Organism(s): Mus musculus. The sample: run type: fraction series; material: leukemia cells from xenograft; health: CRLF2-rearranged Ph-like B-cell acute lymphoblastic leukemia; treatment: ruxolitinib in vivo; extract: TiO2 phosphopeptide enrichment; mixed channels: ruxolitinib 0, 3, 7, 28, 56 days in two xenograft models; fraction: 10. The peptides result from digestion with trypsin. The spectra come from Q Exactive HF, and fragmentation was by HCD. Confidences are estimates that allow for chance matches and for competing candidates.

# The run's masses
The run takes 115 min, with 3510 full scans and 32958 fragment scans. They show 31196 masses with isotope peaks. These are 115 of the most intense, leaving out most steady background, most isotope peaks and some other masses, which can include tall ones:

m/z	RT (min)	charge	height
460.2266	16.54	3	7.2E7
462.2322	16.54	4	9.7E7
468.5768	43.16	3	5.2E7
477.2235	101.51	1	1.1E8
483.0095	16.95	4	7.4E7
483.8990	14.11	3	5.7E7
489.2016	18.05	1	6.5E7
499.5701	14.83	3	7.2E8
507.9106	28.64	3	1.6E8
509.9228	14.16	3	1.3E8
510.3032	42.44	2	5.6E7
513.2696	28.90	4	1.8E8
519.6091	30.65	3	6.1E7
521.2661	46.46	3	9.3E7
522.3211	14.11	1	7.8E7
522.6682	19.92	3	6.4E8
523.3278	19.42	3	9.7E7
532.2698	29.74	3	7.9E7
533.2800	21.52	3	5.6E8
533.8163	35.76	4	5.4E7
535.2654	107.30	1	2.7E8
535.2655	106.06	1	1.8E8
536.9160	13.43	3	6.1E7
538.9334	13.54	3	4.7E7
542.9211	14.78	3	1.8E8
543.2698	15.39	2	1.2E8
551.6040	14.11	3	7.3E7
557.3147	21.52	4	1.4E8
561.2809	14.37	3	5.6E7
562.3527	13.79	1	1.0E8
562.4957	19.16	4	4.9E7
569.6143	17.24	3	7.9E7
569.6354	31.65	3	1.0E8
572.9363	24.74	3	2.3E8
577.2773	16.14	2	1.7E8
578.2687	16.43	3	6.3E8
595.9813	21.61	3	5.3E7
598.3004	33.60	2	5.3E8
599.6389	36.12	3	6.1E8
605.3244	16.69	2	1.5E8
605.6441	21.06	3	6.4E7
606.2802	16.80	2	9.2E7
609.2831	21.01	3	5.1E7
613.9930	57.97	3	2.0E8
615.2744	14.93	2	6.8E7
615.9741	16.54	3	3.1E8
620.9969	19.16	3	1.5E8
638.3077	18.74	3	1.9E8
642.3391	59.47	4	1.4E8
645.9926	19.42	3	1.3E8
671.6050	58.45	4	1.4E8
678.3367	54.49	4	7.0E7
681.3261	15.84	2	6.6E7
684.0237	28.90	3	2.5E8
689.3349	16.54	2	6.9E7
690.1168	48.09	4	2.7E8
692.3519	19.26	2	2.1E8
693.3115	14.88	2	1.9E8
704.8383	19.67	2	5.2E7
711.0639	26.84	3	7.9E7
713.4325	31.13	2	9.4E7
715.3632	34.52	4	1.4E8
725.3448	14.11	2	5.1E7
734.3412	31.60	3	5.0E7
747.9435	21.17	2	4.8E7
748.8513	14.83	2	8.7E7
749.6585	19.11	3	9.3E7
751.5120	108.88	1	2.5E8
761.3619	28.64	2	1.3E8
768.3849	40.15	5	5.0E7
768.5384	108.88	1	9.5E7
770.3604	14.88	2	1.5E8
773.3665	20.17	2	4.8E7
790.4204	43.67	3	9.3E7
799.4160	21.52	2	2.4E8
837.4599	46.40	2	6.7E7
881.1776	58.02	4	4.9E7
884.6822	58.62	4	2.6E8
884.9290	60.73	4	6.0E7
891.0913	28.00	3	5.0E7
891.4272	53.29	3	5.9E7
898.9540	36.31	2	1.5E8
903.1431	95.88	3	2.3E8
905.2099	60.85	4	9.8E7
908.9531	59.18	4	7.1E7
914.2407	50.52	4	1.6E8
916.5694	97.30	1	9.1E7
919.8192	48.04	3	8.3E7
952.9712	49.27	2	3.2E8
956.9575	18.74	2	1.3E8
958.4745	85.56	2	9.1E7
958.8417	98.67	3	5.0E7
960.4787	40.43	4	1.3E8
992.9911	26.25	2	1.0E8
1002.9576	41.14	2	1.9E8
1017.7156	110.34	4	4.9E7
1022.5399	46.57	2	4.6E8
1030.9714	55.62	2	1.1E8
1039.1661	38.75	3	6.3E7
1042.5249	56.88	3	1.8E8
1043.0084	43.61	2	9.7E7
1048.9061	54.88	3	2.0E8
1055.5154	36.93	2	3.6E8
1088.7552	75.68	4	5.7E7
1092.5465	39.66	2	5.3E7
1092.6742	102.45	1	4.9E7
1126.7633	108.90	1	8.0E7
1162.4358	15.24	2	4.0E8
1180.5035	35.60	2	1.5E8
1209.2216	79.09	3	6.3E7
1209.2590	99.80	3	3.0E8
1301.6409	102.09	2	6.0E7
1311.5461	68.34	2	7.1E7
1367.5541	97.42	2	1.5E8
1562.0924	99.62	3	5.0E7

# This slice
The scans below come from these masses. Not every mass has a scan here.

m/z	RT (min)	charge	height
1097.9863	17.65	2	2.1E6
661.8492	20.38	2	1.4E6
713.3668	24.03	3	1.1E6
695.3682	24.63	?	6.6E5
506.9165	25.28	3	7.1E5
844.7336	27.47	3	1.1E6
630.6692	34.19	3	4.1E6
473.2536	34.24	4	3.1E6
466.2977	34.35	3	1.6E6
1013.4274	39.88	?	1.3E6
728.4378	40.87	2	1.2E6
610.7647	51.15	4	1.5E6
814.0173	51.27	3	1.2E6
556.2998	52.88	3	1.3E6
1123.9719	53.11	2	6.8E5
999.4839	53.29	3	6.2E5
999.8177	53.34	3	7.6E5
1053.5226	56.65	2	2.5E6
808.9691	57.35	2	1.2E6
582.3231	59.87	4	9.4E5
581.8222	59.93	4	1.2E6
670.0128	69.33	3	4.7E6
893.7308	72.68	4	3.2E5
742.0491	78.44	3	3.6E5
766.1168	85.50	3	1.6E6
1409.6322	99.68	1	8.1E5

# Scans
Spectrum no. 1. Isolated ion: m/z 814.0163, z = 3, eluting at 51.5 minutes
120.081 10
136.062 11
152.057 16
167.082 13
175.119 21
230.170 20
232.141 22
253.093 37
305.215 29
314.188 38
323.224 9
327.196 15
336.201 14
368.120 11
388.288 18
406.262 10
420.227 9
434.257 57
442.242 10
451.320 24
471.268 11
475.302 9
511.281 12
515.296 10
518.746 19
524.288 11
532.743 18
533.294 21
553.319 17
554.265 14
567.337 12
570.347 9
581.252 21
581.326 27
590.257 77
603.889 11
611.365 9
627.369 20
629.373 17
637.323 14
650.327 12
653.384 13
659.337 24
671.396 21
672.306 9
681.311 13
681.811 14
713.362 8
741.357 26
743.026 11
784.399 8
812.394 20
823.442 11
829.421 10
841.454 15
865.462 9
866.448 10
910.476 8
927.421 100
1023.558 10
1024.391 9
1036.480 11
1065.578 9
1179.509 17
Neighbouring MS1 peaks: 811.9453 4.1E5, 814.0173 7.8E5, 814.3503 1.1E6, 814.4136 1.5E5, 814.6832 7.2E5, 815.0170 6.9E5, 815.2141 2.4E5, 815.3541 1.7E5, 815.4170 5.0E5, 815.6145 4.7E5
What each peak is: 175.119 (y(1) +R), 232.141 (y(2) +G), 434.257 (b(1) +(tmtpro)-E), 581.326 (b(2) +F), 741.357 (b(3) +C(cam)), 812.394 (b(4) +A), 927.421 (b(5) +D), 532.743 (b(6)++ +H), 1179.509 (b(7) +D), 590.257 (b(7)++), 570.347 (y(5)-H3PO4), 671.396 (y(6)-H3PO4), 336.201 (y(6)-H3PO4++), 442.242 (y(8)-H3PO4++), 581.252 (b(7)-H2O++), 681.311 (b(9)-H3PO4++), 406.262 (a(1)), 713.362 (a(3)), 784.399 (a(4)), 253.093 (internal DH), 368.120 (internal DHD), 120.081 (imm(F)), 305.215 (tag ion), 681.811 (b(9)-H3PO4++ iso1)
Peptide candidates: {"(tmtpro)-EFC(cam)ADHDIS(ph)PDTS(ph)LRGR": "90%", "(tmtpro)-EFC(cam)ADHDIS(ph)PDT(ph)SLRGR": "10%"}

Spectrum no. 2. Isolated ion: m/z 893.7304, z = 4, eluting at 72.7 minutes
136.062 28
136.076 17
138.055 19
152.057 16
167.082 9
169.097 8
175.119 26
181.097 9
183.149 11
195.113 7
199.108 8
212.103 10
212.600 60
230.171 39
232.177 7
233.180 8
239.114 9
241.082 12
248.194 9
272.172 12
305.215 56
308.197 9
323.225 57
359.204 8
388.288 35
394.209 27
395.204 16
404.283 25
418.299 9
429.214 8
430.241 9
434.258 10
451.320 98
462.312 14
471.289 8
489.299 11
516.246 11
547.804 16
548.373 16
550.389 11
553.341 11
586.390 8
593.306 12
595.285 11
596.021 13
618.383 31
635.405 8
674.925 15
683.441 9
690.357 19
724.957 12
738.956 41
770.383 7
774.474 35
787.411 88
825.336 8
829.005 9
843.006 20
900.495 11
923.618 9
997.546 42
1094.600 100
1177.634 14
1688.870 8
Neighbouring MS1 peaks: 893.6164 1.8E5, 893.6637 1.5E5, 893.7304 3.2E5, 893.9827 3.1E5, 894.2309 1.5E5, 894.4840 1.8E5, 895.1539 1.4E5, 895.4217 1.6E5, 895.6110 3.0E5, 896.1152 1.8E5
What each peak is: 175.119 (y(1) +R), 272.172 (y(2) +P), 359.204 (y(3) +S), 430.241 (y(4) +A), 593.306 (y(5) +Y), 690.357 (y(6) +P), 787.411 (y(7) +P), 394.209 (y(7)++), 900.495 (y(8) +L), 997.546 (y(9) +P), 1094.600 (y(10) +P), 547.804 (y(10)++), 404.283 (b(1) +(tmtpro)-V), 923.618 (b(3) +SK(tmtpro)), 462.312 (b(3)++), 618.383 (b(6)++ +PSQ), 674.925 (b(7)++ +L), 738.956 (b(8)++ +Q), 774.474 (b(9)++ +A), 843.006 (b(10)++ +H), 596.021 (b(11)+++ +T), 770.383 (y(7)-NH3), 1177.634 (y(11)-H3PO4), 1688.870 (y(16)-H3PO4), 169.097 (internal PA), 181.097 (internal TP-H2O), 195.113 (internal PP), 199.108 (internal TP), 239.114 (internal HT), 308.197 (internal PPL), 429.214 (internal PPYA), 516.246 (internal PPYAS), 136.076 (imm(Y)), 305.215 (tag ion)
Peptide candidates: {"(tmtpro)-VSK(tmtpro)PSQLQAHTPASQQT(ph)PPLPPYASPR": "85%", "(tmtpro)-VSK(tmtpro)PSQLQAHTPAS(ph)QQTPPLPPYASPR": "5%", "(tmtpro)-VSK(tmtpro)PSQLQAHT(ph)PASQQTPPLPPYASPR": "5%"}

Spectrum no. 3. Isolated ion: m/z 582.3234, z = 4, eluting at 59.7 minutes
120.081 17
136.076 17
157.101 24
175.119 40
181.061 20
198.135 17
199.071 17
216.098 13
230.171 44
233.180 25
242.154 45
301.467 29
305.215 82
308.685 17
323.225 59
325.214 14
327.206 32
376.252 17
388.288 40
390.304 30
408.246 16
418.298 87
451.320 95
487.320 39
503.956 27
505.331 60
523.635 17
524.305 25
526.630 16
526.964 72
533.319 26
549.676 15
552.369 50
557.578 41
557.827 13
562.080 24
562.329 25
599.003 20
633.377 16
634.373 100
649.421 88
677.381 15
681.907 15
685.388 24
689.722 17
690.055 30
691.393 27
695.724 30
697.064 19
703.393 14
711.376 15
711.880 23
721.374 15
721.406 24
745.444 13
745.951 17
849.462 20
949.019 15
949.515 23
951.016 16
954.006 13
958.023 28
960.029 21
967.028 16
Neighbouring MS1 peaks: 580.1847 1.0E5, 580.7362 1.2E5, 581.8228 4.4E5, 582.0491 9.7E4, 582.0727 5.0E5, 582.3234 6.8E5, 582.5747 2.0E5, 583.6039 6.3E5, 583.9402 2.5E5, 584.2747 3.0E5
What each peak is: 451.320 (y(1) +K(tmtpro)), 552.369 (y(2) +T), 649.421 (y(3) +P), 325.214 (y(3)++), 418.298 (b(1) +(tmtpro)-L), 505.331 (b(2) +S), 634.373 (b(3) +E), 721.406 (b(4) +S), 849.462 (b(5) +Q), 487.320 (b(2)-H2O), 703.393 (b(4)-H2O), 390.304 (a(1)), 120.081 (imm(F)), 305.215 (tag ion)
Peptide candidates: {"(tmtpro)-LSESQLSFRRS(ph)PTK(tmtpro) at M+2": "85%", "(tmtpro)-LSESQLS(ph)FRRSPTK(tmtpro) at M+2": "10%"}

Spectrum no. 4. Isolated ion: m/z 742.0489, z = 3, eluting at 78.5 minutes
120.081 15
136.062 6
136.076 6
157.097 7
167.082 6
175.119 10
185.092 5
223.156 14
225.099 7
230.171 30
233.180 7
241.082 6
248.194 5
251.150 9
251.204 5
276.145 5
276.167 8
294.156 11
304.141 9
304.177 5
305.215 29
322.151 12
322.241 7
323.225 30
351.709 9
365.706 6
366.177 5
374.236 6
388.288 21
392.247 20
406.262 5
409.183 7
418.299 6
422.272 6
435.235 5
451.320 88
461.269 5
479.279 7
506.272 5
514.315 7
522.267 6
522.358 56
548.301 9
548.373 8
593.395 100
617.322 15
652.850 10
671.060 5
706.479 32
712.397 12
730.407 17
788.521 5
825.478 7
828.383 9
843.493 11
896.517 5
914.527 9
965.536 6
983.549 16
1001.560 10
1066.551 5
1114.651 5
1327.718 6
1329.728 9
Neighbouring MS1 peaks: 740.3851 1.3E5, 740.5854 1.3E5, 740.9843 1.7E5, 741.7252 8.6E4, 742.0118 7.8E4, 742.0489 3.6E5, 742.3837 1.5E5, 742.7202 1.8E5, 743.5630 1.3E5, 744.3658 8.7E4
What each peak is: 451.320 (y(1) +K(tmtpro)), 522.358 (y(2) +A), 593.395 (y(3) +A), 706.479 (y(4) +I), 422.272 (y(5)++ +H), 514.315 (y(7)++ +PS), 1114.651 (y(8) +S), 392.247 (b(1) +(tmtpro)-S), 479.279 (b(2) +S), 461.269 (b(2)-H2O), 548.301 (b(3)-H3PO4), 828.383 (b(5)-H3PO4), 157.097 (internal SP-CO), 167.082 (internal SP-H2O), 185.092 (internal SP), 223.156 (internal HI-CO), 225.099 (internal SH), 251.150 (internal HI), 304.141 (internal PSH-H2O), 322.151 (internal PSH), 409.183 (internal SPSH), 435.235 (internal PSHI), 506.272 (internal PSHIA), 305.215 (tag ion)
Peptide candidates: {"(tmtpro)-SSS(ph)S(ph)LLASPSHIAAK(tmtpro)": "85%", "(tmtpro)-SSS(ph)SLLAS(ph)PSHIAAK(tmtpro)": "5%", "(tmtpro)-SS(ph)SS(ph)LLASPSHIAAK(tmtpro)": "5%"}

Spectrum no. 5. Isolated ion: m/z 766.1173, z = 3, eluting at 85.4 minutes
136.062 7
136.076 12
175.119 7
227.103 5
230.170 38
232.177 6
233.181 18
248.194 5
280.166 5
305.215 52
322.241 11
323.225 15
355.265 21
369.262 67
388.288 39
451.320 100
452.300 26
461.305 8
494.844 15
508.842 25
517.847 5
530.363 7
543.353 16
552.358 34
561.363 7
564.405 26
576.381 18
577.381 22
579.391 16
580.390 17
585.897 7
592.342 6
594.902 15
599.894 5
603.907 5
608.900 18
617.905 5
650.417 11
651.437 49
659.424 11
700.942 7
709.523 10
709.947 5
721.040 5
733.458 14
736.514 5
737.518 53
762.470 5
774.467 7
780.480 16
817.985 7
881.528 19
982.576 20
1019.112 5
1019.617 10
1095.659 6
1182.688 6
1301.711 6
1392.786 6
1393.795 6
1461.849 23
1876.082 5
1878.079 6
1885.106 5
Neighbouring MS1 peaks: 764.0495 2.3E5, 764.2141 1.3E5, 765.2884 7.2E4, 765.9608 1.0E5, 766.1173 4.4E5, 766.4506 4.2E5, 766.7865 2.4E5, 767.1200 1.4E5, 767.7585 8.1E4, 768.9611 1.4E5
What each peak is: 451.320 (y(1) +K(tmtpro)), 564.405 (y(2) +L), 651.437 (y(3) +S), 780.480 (y(4) +E), 881.528 (y(5) +T), 982.576 (y(6) +T), 1095.659 (y(7) +I), 1182.688 (y(8) +S), 737.518 (b(1) +(tmtpro)-K(tmtpro)), 369.262 (b(1)++), 762.470 (y(4)-H2O), 1461.849 (y(11)-H3PO4), 452.300 (b(3)-H3PO4++), 508.842 (b(4)-H3PO4++), 552.358 (b(5)-H3PO4++), 592.342 (b(5)-H2O++), 608.900 (b(6)-H3PO4++), 659.424 (b(7)-H3PO4++), 709.947 (b(8)-H3PO4++), 774.467 (b(9)-H3PO4++), 817.985 (b(10)-H3PO4++), 709.523 (a(1)), 733.458 (prec-H3PO4+++), 305.215 (tag ion)
Peptide candidates: {"(tmtpro)-K(tmtpro)PS(ph)ISITTESLK(tmtpro)": "90%", "(tmtpro)-K(tmtpro)PSIS(ph)ITTESLK(tmtpro)": "10%"}

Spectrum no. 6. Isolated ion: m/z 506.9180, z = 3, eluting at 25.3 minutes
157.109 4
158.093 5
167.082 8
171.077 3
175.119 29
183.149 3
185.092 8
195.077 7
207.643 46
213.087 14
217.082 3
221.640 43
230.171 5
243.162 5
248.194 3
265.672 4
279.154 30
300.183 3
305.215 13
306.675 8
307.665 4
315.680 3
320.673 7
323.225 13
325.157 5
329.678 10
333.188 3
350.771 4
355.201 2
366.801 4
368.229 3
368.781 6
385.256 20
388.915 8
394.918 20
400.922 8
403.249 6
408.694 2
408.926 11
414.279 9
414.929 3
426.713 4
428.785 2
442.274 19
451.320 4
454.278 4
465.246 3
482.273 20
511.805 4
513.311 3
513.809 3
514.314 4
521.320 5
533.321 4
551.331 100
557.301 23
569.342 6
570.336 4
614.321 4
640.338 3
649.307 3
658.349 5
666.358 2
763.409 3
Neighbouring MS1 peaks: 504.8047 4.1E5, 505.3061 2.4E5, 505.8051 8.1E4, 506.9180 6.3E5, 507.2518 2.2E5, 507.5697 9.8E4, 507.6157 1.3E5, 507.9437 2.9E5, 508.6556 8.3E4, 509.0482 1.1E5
What each peak is: 175.119 (y(1) +R), 649.307 (y(5)), 325.157 (y(5)++), 442.274 (b(1) +(tmtpro)-H), 221.640 (b(1)++), 557.301 (b(2) +D), 279.154 (b(2)++), 658.349 (b(3) +T), 329.678 (b(3)++), 157.109 (y(1)-H2O), 158.093 (y(1)-NH3), 551.331 (y(5)-H3PO4), 666.358 (y(6)-H3PO4), 763.409 (y(7)-H3PO4), 640.338 (b(3)-H2O), 320.673 (b(3)-H2O++), 426.713 (b(5)-H2O++), 414.279 (a(1)), 185.092 (internal PD-CO), 213.087 (internal PD), 217.082 (internal DT), 305.215 (tag ion)
Peptide candidates: {"(tmtpro)-HDTPDLS(ph)PPR": "85%", "another sequence or form": "15%"}

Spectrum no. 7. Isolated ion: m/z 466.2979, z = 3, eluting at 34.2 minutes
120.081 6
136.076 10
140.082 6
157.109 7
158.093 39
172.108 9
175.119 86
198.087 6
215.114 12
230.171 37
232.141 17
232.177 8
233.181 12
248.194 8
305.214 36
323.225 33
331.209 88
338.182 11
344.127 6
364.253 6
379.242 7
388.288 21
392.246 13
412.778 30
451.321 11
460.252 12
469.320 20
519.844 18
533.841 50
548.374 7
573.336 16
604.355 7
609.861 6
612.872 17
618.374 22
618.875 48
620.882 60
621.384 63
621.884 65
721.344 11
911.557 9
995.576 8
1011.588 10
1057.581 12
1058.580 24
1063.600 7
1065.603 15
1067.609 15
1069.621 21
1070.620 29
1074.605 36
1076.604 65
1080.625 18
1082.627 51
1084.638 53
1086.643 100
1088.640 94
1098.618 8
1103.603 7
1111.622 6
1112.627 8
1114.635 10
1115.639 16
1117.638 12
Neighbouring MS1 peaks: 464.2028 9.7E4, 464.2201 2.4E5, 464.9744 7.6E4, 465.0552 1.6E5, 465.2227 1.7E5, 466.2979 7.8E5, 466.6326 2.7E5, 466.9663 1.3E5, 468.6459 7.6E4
What each peak is: 175.119 (y(1) +R), 232.141 (y(2) +G), 331.209 (y(3) +V), 460.252 (y(4) +E), 573.336 (y(5) +L), 392.246 (b(1) +(tmtpro)-S), 412.778 (b(2)++ +K(tmtpro)), 469.320 (b(3)++ +L), 533.841 (b(4)++ +E), 157.109 (y(1)-H2O), 158.093 (y(1)-NH3), 215.114 (y(2)-NH3), 364.253 (a(1)), 305.214 (tag ion)
Peptide candidates: {"(tmtpro)-SK(tmtpro)LEVGR": "99%"}

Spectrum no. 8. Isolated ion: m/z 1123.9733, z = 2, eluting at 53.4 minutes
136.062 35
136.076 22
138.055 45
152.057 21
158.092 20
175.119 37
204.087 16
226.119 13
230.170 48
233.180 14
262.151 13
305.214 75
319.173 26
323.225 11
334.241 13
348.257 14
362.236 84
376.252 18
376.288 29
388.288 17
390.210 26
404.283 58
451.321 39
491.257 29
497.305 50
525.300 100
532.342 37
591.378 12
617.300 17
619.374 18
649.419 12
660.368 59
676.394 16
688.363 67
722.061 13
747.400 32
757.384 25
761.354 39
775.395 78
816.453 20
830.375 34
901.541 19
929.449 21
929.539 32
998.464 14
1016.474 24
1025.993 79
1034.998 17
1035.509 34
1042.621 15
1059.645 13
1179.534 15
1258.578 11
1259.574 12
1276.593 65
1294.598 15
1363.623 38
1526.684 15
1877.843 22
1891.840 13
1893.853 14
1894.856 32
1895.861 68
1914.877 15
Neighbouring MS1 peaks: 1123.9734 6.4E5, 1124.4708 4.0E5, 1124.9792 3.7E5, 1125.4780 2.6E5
What each peak is: 175.119 (y(1) +R), 262.151 (y(2) +S), 319.173 (y(3) +G), 390.210 (y(4) +A), 491.257 (y(5) +T), 362.236 (b(1) +(tmtpro)-G), 525.300 (b(2) +Y), 688.363 (b(3) +Y), 775.395 (b(4) +S), 1035.509 (b(6) +PY), 158.092 (y(1)-NH3), 617.300 (y(7)-H3PO4), 761.354 (y(9)-H3PO4), 757.384 (b(4)-H2O), 334.241 (a(1)), 497.305 (a(2)), 660.368 (a(3)), 747.400 (a(4)), 136.076 (imm(Y)), 305.214 (tag ion)
Peptide candidates: {"(tmtpro)-GYYSPYS(ph)VSGSGS(ph)TAGSR": "45%", "(tmtpro)-GYYSPYSVS(ph)GSGS(ph)TAGSR": "30%", "(tmtpro)-GYYSPYS(ph)VSGS(ph)GSTAGSR": "5%", "another sequence or form": "20%"}

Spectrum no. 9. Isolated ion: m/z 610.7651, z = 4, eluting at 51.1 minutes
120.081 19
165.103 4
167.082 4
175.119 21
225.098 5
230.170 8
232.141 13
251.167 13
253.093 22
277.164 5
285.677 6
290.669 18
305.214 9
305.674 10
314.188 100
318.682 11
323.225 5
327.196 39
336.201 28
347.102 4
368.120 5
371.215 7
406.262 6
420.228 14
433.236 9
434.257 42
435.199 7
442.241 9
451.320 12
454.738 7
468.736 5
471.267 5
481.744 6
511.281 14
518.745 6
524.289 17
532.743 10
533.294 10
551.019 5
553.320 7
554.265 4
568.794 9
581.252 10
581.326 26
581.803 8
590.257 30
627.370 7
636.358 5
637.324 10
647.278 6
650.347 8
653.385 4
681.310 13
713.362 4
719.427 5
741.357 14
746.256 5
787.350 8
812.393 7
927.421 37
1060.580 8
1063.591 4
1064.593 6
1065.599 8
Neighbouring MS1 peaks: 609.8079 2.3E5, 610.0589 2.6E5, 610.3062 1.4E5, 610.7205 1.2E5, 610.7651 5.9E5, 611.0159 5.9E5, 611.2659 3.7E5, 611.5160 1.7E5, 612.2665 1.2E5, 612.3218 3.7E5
Same neutral mass as scan 1, in a different charge state and at about the same time. Recurring here: scan 1's b(2), b(3), b(4), b(5), b(6)++, b(7)++, y(1) and y(2).
What each peak is: 175.119 (y(1) +R), 232.141 (y(2) +G), 251.167 (y(4)++ +LR), 434.257 (b(1) +(tmtpro)-E), 581.326 (b(2) +F), 741.357 (b(3) +C(cam)), 812.393 (b(4) +A), 927.421 (b(5) +D), 532.743 (b(6)++ +H), 590.257 (b(7)++ +D), 371.215 (y(3)-NH3), 285.677 (y(5)-H3PO4++), 336.201 (y(6)-H3PO4++), 442.241 (y(8)-H3PO4++), 581.252 (b(7)-H2O++), 681.310 (b(9)-H3PO4++), 787.350 (b(11)-H3PO4++), 406.262 (a(1)), 713.362 (a(3)), 225.098 (internal DH-CO), 253.093 (internal DH), 347.102 (internal C(cam)AD), 368.120 (internal DHD), 120.081 (imm(F)), 305.214 (tag ion)
Peptide candidates: {"(tmtpro)-EFC(cam)ADHDIS(ph)PDTS(ph)LRGR": "95%", "(tmtpro)-EFC(cam)ADHDIS(ph)PDT(ph)SLRGR": "5%"}

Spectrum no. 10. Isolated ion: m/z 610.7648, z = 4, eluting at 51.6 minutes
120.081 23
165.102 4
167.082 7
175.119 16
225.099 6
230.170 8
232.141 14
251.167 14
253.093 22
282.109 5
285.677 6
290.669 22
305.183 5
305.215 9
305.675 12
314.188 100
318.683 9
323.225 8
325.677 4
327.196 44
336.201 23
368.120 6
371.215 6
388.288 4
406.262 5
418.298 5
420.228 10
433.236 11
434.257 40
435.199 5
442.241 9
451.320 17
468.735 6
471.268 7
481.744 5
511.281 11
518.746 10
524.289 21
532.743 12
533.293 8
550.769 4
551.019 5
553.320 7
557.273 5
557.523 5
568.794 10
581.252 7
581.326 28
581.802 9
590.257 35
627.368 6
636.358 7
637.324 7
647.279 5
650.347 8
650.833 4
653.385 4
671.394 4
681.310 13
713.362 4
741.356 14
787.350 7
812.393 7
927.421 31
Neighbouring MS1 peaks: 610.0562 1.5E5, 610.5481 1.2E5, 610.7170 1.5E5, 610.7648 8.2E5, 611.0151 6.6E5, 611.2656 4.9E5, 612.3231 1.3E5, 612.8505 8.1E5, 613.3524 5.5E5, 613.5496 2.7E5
The same precursor as scan 9 and at about the same time. Recurring here: that scan's b(3), b(4), b(5), b(6)++, b(7)++, y(1), y(2) and y(4)++.
What each peak is: 175.119 (y(1) +R), 232.141 (y(2) +G), 251.167 (y(4)++ +LR), 434.257 (b(1) +(tmtpro)-E), 581.326 (b(2) +F), 741.356 (b(3) +C(cam)), 812.393 (b(4) +A), 927.421 (b(5) +D), 532.743 (b(6)++ +H), 590.257 (b(7)++ +D), 371.215 (y(3)-NH3), 285.677 (y(5)-H3PO4++), 671.394 (y(6)-H3PO4), 336.201 (y(6)-H3PO4++), 442.241 (y(8)-H3PO4++), 581.252 (b(7)-H2O++), 681.310 (b(9)-H3PO4++), 787.350 (b(11)-H3PO4++), 406.262 (a(1)), 713.362 (a(3)), 225.099 (internal DH-CO), 253.093 (internal DH), 368.120 (internal DHD), 120.081 (imm(F)), 305.215 (tag ion)
Peptide candidates: {"(tmtpro)-EFC(cam)ADHDIS(ph)PDTS(ph)LRGR": "95%", "(tmtpro)-EFC(cam)ADHDIS(ph)PDT(ph)SLRGR": "5%"}

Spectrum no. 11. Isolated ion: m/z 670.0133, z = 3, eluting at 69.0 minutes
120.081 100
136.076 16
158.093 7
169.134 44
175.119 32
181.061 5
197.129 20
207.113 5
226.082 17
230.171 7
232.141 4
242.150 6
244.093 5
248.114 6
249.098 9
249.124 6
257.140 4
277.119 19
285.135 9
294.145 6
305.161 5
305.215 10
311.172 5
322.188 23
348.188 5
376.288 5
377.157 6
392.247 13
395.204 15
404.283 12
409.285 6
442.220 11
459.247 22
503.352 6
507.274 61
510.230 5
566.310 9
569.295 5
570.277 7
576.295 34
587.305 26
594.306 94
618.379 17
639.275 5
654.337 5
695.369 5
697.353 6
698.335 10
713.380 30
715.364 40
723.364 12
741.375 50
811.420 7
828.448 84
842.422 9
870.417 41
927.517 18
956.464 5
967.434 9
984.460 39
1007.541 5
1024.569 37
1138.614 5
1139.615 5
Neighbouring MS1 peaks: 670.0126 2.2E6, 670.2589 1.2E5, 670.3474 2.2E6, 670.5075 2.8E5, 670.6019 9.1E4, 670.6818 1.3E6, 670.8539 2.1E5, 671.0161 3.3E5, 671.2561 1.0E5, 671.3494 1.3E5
What each peak is: 175.119 (y(1) +R), 322.188 (y(2) +F), 459.247 (y(3) +H), 587.305 (y(4) +Q), 715.364 (y(5) +Q), 828.448 (y(6) +L), 927.517 (y(7) +V), 1024.569 (y(8) +P), 1138.614 (y(9) +N), 392.247 (b(1) +(tmtpro)-S), 507.274 (b(2) +D), 594.306 (b(3) +S), 741.375 (b(4) +F), 870.417 (b(5) +E), 984.460 (b(6) +N), 158.093 (y(1)-NH3), 305.161 (y(2)-NH3), 442.220 (y(3)-NH3), 569.295 (y(4)-H2O), 570.277 (y(4)-NH3), 698.335 (y(5)-NH3), 811.420 (y(6)-NH3), 1007.541 (y(8)-NH3), 576.295 (b(3)-H2O), 723.364 (b(4)-H2O), 967.434 (b(6)-NH3), 566.310 (a(3)), 713.380 (a(4)), 842.422 (a(5)), 956.464 (a(6)), 169.134 (internal PV-CO), 197.129 (internal PV), 226.082 (internal EN-H2O), 242.150 (internal LQ), 244.093 (internal EN), 249.124 (internal FE-CO), 257.140 (internal HF-CO), 277.119 (internal FE), 285.135 (internal HF), 311.172 (internal NPV), 120.081 (imm(F)), 305.215 (tag ion), 1139.615 (y(9) iso1)
Peptide candidates: {"(tmtpro)-SDSFENPVLQQHFR": "99%"}

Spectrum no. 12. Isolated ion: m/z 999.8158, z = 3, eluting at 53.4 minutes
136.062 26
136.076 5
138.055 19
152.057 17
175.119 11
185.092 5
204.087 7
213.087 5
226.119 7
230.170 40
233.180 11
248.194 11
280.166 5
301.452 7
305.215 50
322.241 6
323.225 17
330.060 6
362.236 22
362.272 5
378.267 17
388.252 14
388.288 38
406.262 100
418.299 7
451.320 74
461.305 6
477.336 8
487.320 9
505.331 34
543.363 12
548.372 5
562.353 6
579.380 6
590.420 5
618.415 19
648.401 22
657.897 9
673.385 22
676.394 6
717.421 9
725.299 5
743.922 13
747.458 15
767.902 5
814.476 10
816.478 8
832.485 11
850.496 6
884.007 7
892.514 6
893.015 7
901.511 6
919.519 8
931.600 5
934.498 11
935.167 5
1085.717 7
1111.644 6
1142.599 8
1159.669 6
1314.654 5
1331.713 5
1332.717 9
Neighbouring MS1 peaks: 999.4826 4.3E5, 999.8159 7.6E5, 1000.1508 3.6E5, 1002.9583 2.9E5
What each peak is: 451.320 (y(1) +K(tmtpro)), 1085.717 (y(4) +TTK(tmtpro)), 543.363 (y(4)++), 657.897 (y(6)++ +ND), 743.922 (y(8)++ +GD), 406.262 (b(1) +(tmtpro)-T), 505.331 (b(2) +V), 618.415 (b(3) +L), 747.458 (b(4) +E), 487.320 (b(2)-H2O), 816.478 (b(5)-H3PO4), 378.267 (a(1)), 477.336 (a(2)), 590.420 (a(3)), 305.215 (tag ion)
Peptide candidates: {"(tmtpro)-TVLES(ph)GGET(ph)GDGDNDTTK(tmtpro)K(tmtpro) at M+1": "99%"}

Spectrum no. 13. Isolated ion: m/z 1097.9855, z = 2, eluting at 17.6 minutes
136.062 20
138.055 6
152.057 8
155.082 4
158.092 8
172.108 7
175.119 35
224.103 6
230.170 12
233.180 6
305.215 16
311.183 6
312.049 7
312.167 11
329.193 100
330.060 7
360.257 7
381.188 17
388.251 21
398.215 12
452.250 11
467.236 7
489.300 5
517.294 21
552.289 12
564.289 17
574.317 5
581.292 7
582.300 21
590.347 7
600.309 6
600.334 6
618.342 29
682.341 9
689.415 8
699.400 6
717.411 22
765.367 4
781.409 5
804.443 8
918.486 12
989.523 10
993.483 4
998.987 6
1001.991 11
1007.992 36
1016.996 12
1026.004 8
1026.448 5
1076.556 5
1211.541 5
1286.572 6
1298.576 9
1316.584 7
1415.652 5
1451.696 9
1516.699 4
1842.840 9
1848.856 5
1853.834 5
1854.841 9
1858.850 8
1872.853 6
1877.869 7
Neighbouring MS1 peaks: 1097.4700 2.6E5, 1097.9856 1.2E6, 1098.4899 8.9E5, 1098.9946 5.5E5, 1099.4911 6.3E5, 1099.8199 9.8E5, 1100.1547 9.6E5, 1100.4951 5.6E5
What each peak is: 175.119 (y(1) +R), 329.193 (y(3) +PG), 452.250 (b(1) +(tmtpro)-M(ox)), 581.292 (b(2) +E), 682.341 (b(3) +T), 781.409 (b(4) +V), 158.092 (y(1)-NH3), 311.183 (y(3)-H2O), 312.167 (y(3)-NH3), 398.215 (y(4)-H3PO4), 582.300 (y(6)-H3PO4), 1316.584 (y(14)-H3PO4), 1415.652 (y(15)-H3PO4), 1516.699 (y(16)-H3PO4), 517.294 (b(2)-CH4SO), 618.342 (b(3)-CH4SO), 717.411 (b(4)-CH4SO), 804.443 (b(5)-CH4SO), 918.486 (b(6)-CH4SO), 989.523 (b(7)-CH4SO), 1076.556 (b(8)-CH4SO), 1451.696 (b(12)-CH4SO), 305.215 (tag ion)
Peptide candidates: {"(tmtpro)-M(ox)ETVSNASSSSNPSS(ph)PGR": "75%", "another sequence or form": "25%"}

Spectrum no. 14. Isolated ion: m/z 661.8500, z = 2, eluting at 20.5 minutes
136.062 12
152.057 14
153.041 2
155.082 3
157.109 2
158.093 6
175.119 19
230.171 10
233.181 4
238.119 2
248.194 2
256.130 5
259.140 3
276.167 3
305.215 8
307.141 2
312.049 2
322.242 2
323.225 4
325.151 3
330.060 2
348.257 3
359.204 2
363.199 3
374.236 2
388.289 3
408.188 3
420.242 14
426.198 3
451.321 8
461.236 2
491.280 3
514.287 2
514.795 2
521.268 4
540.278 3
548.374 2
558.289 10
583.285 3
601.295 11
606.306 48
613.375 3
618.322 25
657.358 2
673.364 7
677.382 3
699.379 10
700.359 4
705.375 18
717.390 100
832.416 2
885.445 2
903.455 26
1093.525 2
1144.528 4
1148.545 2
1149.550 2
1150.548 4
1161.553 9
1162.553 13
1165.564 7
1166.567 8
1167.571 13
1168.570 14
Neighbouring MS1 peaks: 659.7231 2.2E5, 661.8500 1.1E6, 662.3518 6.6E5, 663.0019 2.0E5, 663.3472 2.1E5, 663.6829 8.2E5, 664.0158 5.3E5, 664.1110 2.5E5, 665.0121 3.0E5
What each peak is: 175.119 (y(1) +R), 276.167 (y(2) +T), 363.199 (y(3) +S), 521.268 (y(5) +GT), 618.322 (y(6) +P), 717.390 (y(7) +V), 832.416 (y(8) +D), 903.455 (y(9) +A), 420.242 (b(1) +(tmtpro)-D), 491.280 (b(2) +A), 606.306 (b(3) +D), 705.375 (b(4) +V), 157.109 (y(1)-H2O), 158.093 (y(1)-NH3), 259.140 (y(2)-NH3), 601.295 (y(6)-NH3), 699.379 (y(7)-H2O), 700.359 (y(7)-NH3), 885.445 (y(9)-H2O), 677.382 (a(4)), 155.082 (internal PG), 238.119 (internal PGT-H2O), 256.130 (internal PGT), 305.215 (tag ion)
Peptide candidates: {"(tmtpro)-DADVPGTSTR": "99%"}

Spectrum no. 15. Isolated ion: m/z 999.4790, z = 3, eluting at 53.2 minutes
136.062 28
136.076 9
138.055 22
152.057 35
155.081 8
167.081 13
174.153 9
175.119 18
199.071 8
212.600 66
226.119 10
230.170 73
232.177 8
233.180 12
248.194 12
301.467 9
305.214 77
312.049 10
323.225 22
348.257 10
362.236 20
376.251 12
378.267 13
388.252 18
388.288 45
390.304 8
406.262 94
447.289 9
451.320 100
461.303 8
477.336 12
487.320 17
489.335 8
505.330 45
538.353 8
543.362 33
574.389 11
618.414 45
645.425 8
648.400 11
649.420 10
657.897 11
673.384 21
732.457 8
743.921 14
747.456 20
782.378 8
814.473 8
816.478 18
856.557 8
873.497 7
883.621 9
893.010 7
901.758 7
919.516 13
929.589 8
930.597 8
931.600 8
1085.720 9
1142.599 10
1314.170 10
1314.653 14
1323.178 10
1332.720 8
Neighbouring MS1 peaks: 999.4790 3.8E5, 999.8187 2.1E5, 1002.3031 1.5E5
What each peak is: 451.320 (y(1) +K(tmtpro)), 883.621 (y(2) +K(tmtpro)), 1085.720 (y(4) +TT), 543.362 (y(4)++), 657.897 (y(6)++ +ND), 743.921 (y(8)++ +GD), 406.262 (b(1) +(tmtpro)-T), 505.330 (b(2) +V), 618.414 (b(3) +L), 747.456 (b(4) +E), 487.320 (b(2)-H2O), 816.478 (b(5)-H3PO4), 873.497 (b(6)-H3PO4), 378.267 (a(1)), 477.336 (a(2)), 305.214 (tag ion)
Peptide candidates: {"(tmtpro)-TVLES(ph)GGET(ph)GDGDNDTTK(tmtpro)K(tmtpro)": "99%"}

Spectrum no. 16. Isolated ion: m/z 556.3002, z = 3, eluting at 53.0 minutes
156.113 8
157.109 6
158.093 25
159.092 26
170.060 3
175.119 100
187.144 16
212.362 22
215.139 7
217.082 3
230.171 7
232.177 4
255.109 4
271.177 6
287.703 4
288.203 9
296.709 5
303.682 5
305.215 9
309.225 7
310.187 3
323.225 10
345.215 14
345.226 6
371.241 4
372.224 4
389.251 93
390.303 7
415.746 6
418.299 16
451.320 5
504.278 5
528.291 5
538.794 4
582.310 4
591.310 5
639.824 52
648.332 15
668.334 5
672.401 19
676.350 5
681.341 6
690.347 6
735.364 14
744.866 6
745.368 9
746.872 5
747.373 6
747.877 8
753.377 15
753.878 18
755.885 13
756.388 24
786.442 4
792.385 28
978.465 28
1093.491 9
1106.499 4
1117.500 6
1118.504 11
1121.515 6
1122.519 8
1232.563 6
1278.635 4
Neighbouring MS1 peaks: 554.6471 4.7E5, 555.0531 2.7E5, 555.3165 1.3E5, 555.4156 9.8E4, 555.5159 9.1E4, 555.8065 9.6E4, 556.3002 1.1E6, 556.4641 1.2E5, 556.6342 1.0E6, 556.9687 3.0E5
What each peak is: 175.119 (y(1) +R), 288.203 (y(2) +L), 389.251 (y(3) +T), 504.278 (y(4) +D), 591.310 (y(5) +S), 648.332 (y(6) +G), 735.364 (y(7) +S), 792.385 (y(8) +G), 978.465 (y(9) +W), 1093.491 (y(10) +D), 418.299 (b(1) +(tmtpro)-I), 287.703 (b(2)++ +R), 345.215 (b(3)++ +D), 538.794 (b(7)++), 582.310 (b(8)++ +S), 1278.635 (b(9) +D), 639.824 (b(9)++), 690.347 (b(10)++ +T), 157.109 (y(1)-H2O), 158.093 (y(1)-NH3), 271.177 (y(2)-NH3), 371.241 (y(3)-H2O), 372.224 (y(3)-NH3), 1232.563 (y(11)-NH3), 672.401 (b(3)-NH3), 681.341 (b(10)-H2O++), 390.303 (a(1)), 187.144 (internal TL-CO), 215.139 (internal TL), 217.082 (internal DT), 159.092 (imm(W)), 305.215 (tag ion)
Peptide candidates: {"(tmtpro)-IRDWGSGSDTLR": "99%"}

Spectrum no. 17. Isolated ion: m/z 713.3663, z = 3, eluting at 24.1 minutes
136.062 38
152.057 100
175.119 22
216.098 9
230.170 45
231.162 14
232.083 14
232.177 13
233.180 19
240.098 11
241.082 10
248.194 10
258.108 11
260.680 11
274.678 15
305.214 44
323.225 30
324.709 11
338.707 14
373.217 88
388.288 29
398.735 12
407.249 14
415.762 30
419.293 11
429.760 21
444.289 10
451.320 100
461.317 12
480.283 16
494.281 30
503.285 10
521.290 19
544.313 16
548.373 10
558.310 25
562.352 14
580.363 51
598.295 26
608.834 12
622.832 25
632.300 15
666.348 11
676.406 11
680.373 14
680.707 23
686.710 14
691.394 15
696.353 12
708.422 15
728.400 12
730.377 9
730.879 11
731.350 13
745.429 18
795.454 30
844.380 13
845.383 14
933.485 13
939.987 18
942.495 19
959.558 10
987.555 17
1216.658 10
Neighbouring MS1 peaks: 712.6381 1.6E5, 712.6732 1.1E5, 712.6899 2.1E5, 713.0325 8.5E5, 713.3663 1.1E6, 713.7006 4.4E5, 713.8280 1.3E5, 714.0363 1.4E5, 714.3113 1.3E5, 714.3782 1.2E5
What each peak is: 451.320 (y(1) +K(tmtpro)), 745.429 (y(3) +LT(ph)), 373.217 (y(3)++), 429.760 (y(4)++ +L), 987.555 (y(5) +E), 494.281 (y(5)++), 558.310 (y(6)++ +Q), 728.400 (y(3)-NH3)
Peptide candidates: {"(tmtpro)-TTC(cam)PVC(cam)QELLT(ph)K(tmtpro)": "30%", "another sequence or form": "70%"}

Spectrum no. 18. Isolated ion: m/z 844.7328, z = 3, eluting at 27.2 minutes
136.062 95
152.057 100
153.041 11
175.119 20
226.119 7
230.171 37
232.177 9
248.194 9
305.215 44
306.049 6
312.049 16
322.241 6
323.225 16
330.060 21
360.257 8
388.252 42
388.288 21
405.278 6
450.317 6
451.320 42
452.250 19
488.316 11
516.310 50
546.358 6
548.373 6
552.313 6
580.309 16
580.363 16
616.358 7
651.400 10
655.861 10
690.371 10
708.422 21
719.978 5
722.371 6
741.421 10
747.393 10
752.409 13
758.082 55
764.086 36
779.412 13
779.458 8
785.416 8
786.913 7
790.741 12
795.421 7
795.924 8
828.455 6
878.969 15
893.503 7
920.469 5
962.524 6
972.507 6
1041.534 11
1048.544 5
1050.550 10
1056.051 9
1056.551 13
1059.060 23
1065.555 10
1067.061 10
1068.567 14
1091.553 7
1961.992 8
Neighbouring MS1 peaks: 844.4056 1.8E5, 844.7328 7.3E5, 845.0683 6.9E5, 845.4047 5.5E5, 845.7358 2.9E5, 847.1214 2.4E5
What each peak is: 451.320 (y(1) +K(tmtpro)), 580.363 (y(2) +E), 651.400 (y(3) +A), 708.422 (y(4) +G), 779.458 (y(5) +A), 893.503 (y(6) +N), 452.250 (b(1) +(tmtpro)-M(ox)), 580.309 (b(2) +Q), 962.524 (y(7)-H3PO4), 616.358 (y(9)-H3PO4++), 516.310 (b(2)-CH4SO), 741.421 (b(4)-CH4SO), 552.313 (a(2)), 305.215 (tag ion)
Peptide candidates: {"(tmtpro)-M(ox)QPQS(ph)SGSLRS(ph)NAGAEK(tmtpro)": "40%", "(tmtpro)-M(ox)QPQSS(ph)GSLRS(ph)NAGAEK(tmtpro)": "25%", "(tmtpro)-M(ox)QPQSSGS(ph)LRS(ph)NAGAEK(tmtpro)": "20%", "another sequence or form": "15%"}

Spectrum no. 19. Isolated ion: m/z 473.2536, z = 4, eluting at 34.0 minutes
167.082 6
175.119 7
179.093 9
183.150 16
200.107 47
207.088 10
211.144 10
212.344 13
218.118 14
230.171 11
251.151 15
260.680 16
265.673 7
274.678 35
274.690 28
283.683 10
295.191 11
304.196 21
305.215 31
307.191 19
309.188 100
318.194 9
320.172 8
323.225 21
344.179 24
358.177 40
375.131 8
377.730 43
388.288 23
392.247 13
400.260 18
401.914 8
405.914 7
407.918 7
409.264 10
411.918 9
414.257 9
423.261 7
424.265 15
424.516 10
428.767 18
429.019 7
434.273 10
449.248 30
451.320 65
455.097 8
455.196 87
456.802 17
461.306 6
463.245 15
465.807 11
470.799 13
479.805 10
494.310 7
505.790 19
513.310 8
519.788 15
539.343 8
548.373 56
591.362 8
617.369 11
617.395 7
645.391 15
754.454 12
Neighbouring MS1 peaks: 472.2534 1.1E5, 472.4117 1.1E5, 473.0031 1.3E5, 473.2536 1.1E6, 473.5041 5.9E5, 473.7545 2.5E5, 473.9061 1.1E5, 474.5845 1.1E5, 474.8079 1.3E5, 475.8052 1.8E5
What each peak is: 451.320 (y(1) +K(tmtpro)), 548.373 (y(2) +P), 274.690 (y(2)++), 392.247 (b(1) +(tmtpro)-S), 274.678 (b(2)++ +R), 358.177 (b(3)++ +S(ph)), 463.245 (b(5)++ +PI), 519.788 (b(6)++ +I), 617.395 (y(3)-H3PO4), 754.454 (y(4)-H3PO4), 377.730 (y(4)-H3PO4++), 434.273 (y(5)-H3PO4++), 539.343 (y(7)-H3PO4++), 265.673 (b(2)-H2O++), 617.369 (b(3)-H3PO4), 309.188 (b(3)-H3PO4++), 414.257 (b(5)-H3PO4++), 470.799 (b(6)-H3PO4++), 183.150 (internal PI-CO), 211.144 (internal PI), 251.151 (internal IH), 305.215 (tag ion)
Peptide candidates: {"(tmtpro)-SRS(ph)PIIHS(ph)PK(tmtpro)": "99%"}

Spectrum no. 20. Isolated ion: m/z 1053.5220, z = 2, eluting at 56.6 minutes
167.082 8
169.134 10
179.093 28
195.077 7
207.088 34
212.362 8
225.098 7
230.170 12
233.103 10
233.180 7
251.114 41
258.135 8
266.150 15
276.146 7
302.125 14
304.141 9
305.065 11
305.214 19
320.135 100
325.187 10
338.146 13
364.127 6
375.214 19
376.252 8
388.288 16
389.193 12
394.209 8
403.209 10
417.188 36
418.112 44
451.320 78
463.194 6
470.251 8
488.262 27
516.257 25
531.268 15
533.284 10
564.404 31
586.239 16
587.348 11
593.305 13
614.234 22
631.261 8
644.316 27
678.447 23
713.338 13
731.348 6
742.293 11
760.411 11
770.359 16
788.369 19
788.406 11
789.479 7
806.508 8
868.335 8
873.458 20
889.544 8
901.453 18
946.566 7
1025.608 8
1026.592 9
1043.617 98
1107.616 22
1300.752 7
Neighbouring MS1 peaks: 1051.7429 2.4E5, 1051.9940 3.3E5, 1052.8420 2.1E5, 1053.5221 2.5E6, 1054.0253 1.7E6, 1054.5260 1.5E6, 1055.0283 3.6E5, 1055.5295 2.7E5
What each peak is: 451.320 (y(1) +K(tmtpro)), 564.404 (y(2) +L), 678.447 (y(3) +N), 806.508 (y(4) +Q), 1107.616 (y(7) +PGM(ox)), 251.114 (b(2) +(ac)-AH), 418.112 (b(3) +S(ph)), 614.234 (b(5) +PV), 742.293 (b(6) +Q), 789.479 (y(4)-NH3), 889.544 (y(5)-CH4SO), 946.566 (y(6)-CH4SO), 1043.617 (y(7)-CH4SO), 1300.752 (y(10)-CH4SO), 233.103 (b(2)-H2O), 320.135 (b(3)-H3PO4), 417.188 (b(4)-H3PO4), 516.257 (b(5)-H3PO4), 644.316 (b(6)-H3PO4), 731.348 (b(7)-H3PO4), 788.369 (b(8)-H3PO4), 868.335 (b(8)-H2O), 901.453 (b(9)-H3PO4), 586.239 (a(5)), 305.065 (internal HS(ph)), 325.187 (internal PVQ), 364.127 (internal S(ph)PV), 305.214 (tag ion)
Peptide candidates: {"(ac)-AHS(ph)PVQSGLPGM(ox)QNLK(tmtpro)": "99%"}

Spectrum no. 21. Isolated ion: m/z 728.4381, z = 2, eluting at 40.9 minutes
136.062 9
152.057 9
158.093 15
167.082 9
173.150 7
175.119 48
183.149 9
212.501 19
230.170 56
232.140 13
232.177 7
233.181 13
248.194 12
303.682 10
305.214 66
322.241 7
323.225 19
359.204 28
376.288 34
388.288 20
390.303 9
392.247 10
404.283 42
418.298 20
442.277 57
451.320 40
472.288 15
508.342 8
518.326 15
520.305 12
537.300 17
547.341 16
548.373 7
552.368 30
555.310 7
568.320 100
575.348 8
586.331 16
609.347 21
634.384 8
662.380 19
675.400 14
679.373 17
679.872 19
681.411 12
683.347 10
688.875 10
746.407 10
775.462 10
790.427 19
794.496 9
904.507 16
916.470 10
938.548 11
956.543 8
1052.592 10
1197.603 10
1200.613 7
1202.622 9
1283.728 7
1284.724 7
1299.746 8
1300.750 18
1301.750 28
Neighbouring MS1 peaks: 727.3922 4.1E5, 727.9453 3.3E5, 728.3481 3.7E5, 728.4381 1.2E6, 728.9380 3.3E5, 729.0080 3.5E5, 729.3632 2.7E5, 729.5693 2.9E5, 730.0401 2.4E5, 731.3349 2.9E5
What each peak is: 451.320 (y(1) +K(tmtpro)), 552.368 (y(2) +T), 681.411 (y(3) +E), 794.496 (y(4) +L), 938.548 (y(6) +GS), 1052.592 (y(7) +N), 404.283 (b(1) +(tmtpro)-V), 518.326 (b(2) +N), 575.348 (b(3) +G), 662.380 (b(4) +S), 775.462 (b(5) +L), 904.507 (b(6) +E), 376.288 (a(1)), 634.384 (a(4)), 305.214 (tag ion)
Peptide candidates: {"(tmtpro)-VNGSLETK(tmtpro)": "99%"}

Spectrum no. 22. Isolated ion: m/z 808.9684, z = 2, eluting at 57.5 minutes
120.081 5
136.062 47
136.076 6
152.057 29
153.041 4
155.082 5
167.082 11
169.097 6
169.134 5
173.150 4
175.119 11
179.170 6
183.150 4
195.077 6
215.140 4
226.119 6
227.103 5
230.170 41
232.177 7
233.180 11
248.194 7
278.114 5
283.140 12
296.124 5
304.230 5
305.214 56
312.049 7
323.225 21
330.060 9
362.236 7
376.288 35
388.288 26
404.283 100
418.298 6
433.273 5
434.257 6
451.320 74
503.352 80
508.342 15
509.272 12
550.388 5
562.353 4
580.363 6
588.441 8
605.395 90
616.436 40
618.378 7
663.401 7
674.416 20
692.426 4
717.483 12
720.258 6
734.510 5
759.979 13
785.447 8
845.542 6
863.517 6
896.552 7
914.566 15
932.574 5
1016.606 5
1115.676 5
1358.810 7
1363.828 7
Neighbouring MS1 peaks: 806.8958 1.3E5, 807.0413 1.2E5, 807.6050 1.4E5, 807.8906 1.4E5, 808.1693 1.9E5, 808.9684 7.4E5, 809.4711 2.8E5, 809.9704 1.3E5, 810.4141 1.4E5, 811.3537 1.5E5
What each peak is: 451.320 (y(1) +K(tmtpro)), 508.342 (y(2) +G), 605.395 (y(3) +P), 404.283 (b(1) +(tmtpro)-V), 503.352 (b(2) +V), 616.436 (b(3) +I), 717.483 (b(4) +T), 845.542 (b(5) +Q), 674.416 (y(4)-H3PO4), 1016.606 (y(7)-H3PO4), 1115.676 (y(8)-H3PO4), 914.566 (b(6)-H3PO4), 376.288 (a(1)), 588.441 (a(3)), 759.979 (prec-H3PO4++), 155.082 (internal PG), 215.140 (internal IT), 305.214 (tag ion)
Peptide candidates: {"(tmtpro)-VVITQS(ph)PGK(tmtpro)": "99%"}

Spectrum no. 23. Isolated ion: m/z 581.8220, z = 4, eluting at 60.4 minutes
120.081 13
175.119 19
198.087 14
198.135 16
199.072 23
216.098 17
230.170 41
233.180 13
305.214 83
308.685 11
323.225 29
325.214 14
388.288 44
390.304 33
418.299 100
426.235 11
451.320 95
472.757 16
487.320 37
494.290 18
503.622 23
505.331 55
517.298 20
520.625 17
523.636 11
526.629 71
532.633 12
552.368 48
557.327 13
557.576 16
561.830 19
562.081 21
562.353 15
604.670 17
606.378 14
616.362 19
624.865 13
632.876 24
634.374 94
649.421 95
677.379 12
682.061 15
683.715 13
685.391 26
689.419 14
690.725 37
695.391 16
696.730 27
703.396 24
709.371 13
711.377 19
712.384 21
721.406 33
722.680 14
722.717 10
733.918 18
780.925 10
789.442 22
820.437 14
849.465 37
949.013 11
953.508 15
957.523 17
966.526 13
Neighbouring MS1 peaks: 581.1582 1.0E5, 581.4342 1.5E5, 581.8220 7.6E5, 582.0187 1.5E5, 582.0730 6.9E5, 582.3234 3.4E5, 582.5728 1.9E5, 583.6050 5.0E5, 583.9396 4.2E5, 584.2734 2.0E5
What each peak is: 451.320 (y(1) +K(tmtpro)), 552.368 (y(2) +T), 649.421 (y(3) +P), 325.214 (y(3)++), 418.299 (b(1) +(tmtpro)-L), 505.331 (b(2) +S), 634.374 (b(3) +E), 721.406 (b(4) +S), 849.465 (b(5) +Q), 503.622 (b(10)+++), 632.876 (y(8)-H3PO4++), 689.419 (y(9)-H3PO4++), 487.320 (b(2)-H2O), 616.362 (b(3)-H2O), 703.396 (b(4)-H2O), 789.442 (b(11)-H3PO4++), 390.304 (a(1)), 606.378 (a(3)), 557.327 (prec-H3PO4++++), 198.087 (internal SQ-H2O), 216.098 (internal SQ), 120.081 (imm(F)), 305.214 (tag ion), 557.576 (prec-H3PO4++++ iso1)
Peptide candidates: {"(tmtpro)-LSESQLSFRRS(ph)PTK(tmtpro)": "90%", "(tmtpro)-LSESQLS(ph)FRRSPTK(tmtpro)": "10%"}

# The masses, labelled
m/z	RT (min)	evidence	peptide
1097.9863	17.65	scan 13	(tmtpro)-M(ox)ETVSNASSSSNPSS(ph)PGR (uncertain)
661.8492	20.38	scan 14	(tmtpro)-DADVPGTSTR
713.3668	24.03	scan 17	(tmtpro)-TTC(cam)PVC(cam)QELLT(ph)K(tmtpro) (only a guess)
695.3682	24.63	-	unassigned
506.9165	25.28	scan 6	(tmtpro)-HDTPDLS(ph)PPR
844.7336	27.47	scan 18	(tmtpro)-M(ox)QPQS(ph)SGSLRS(ph)NAGAEK(tmtpro) (only a guess)
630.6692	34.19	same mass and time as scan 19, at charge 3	(tmtpro)-SRS(ph)PIIHS(ph)PK(tmtpro)
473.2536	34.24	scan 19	(tmtpro)-SRS(ph)PIIHS(ph)PK(tmtpro)
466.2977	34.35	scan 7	(tmtpro)-SK(tmtpro)LEVGR
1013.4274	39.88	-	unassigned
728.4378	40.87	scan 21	(tmtpro)-VNGSLETK(tmtpro)
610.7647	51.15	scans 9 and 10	(tmtpro)-EFC(cam)ADHDIS(ph)PDTS(ph)LRGR (site uncertain)
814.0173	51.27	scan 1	(tmtpro)-EFC(cam)ADHDIS(ph)PDTS(ph)LRGR (site uncertain)
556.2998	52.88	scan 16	(tmtpro)-IRDWGSGSDTLR
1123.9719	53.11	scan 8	(tmtpro)-GYYSPYS(ph)VSGSGS(ph)TAGSR (site uncertain)
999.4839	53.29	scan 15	(tmtpro)-TVLES(ph)GGET(ph)GDGDNDTTK(tmtpro)K(tmtpro)
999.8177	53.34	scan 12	(tmtpro)-TVLES(ph)GGET(ph)GDGDNDTTK(tmtpro)K(tmtpro) at M+1
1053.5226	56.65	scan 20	(ac)-AHS(ph)PVQSGLPGM(ox)QNLK(tmtpro)
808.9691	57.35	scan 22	(tmtpro)-VVITQS(ph)PGK(tmtpro)
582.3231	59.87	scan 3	(tmtpro)-LSESQLSFRRS(ph)PTK(tmtpro) at M+2 (site uncertain)
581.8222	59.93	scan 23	(tmtpro)-LSESQLSFRRS(ph)PTK(tmtpro) (site uncertain)
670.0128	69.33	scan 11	(tmtpro)-SDSFENPVLQQHFR
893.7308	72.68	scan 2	(tmtpro)-VSK(tmtpro)PSQLQAHTPASQQT(ph)PPLPPYASPR (site uncertain)
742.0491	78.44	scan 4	(tmtpro)-SSS(ph)S(ph)LLASPSHIAAK(tmtpro) (site uncertain)
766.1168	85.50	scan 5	(tmtpro)-K(tmtpro)PS(ph)ISITTESLK(tmtpro) (site uncertain)
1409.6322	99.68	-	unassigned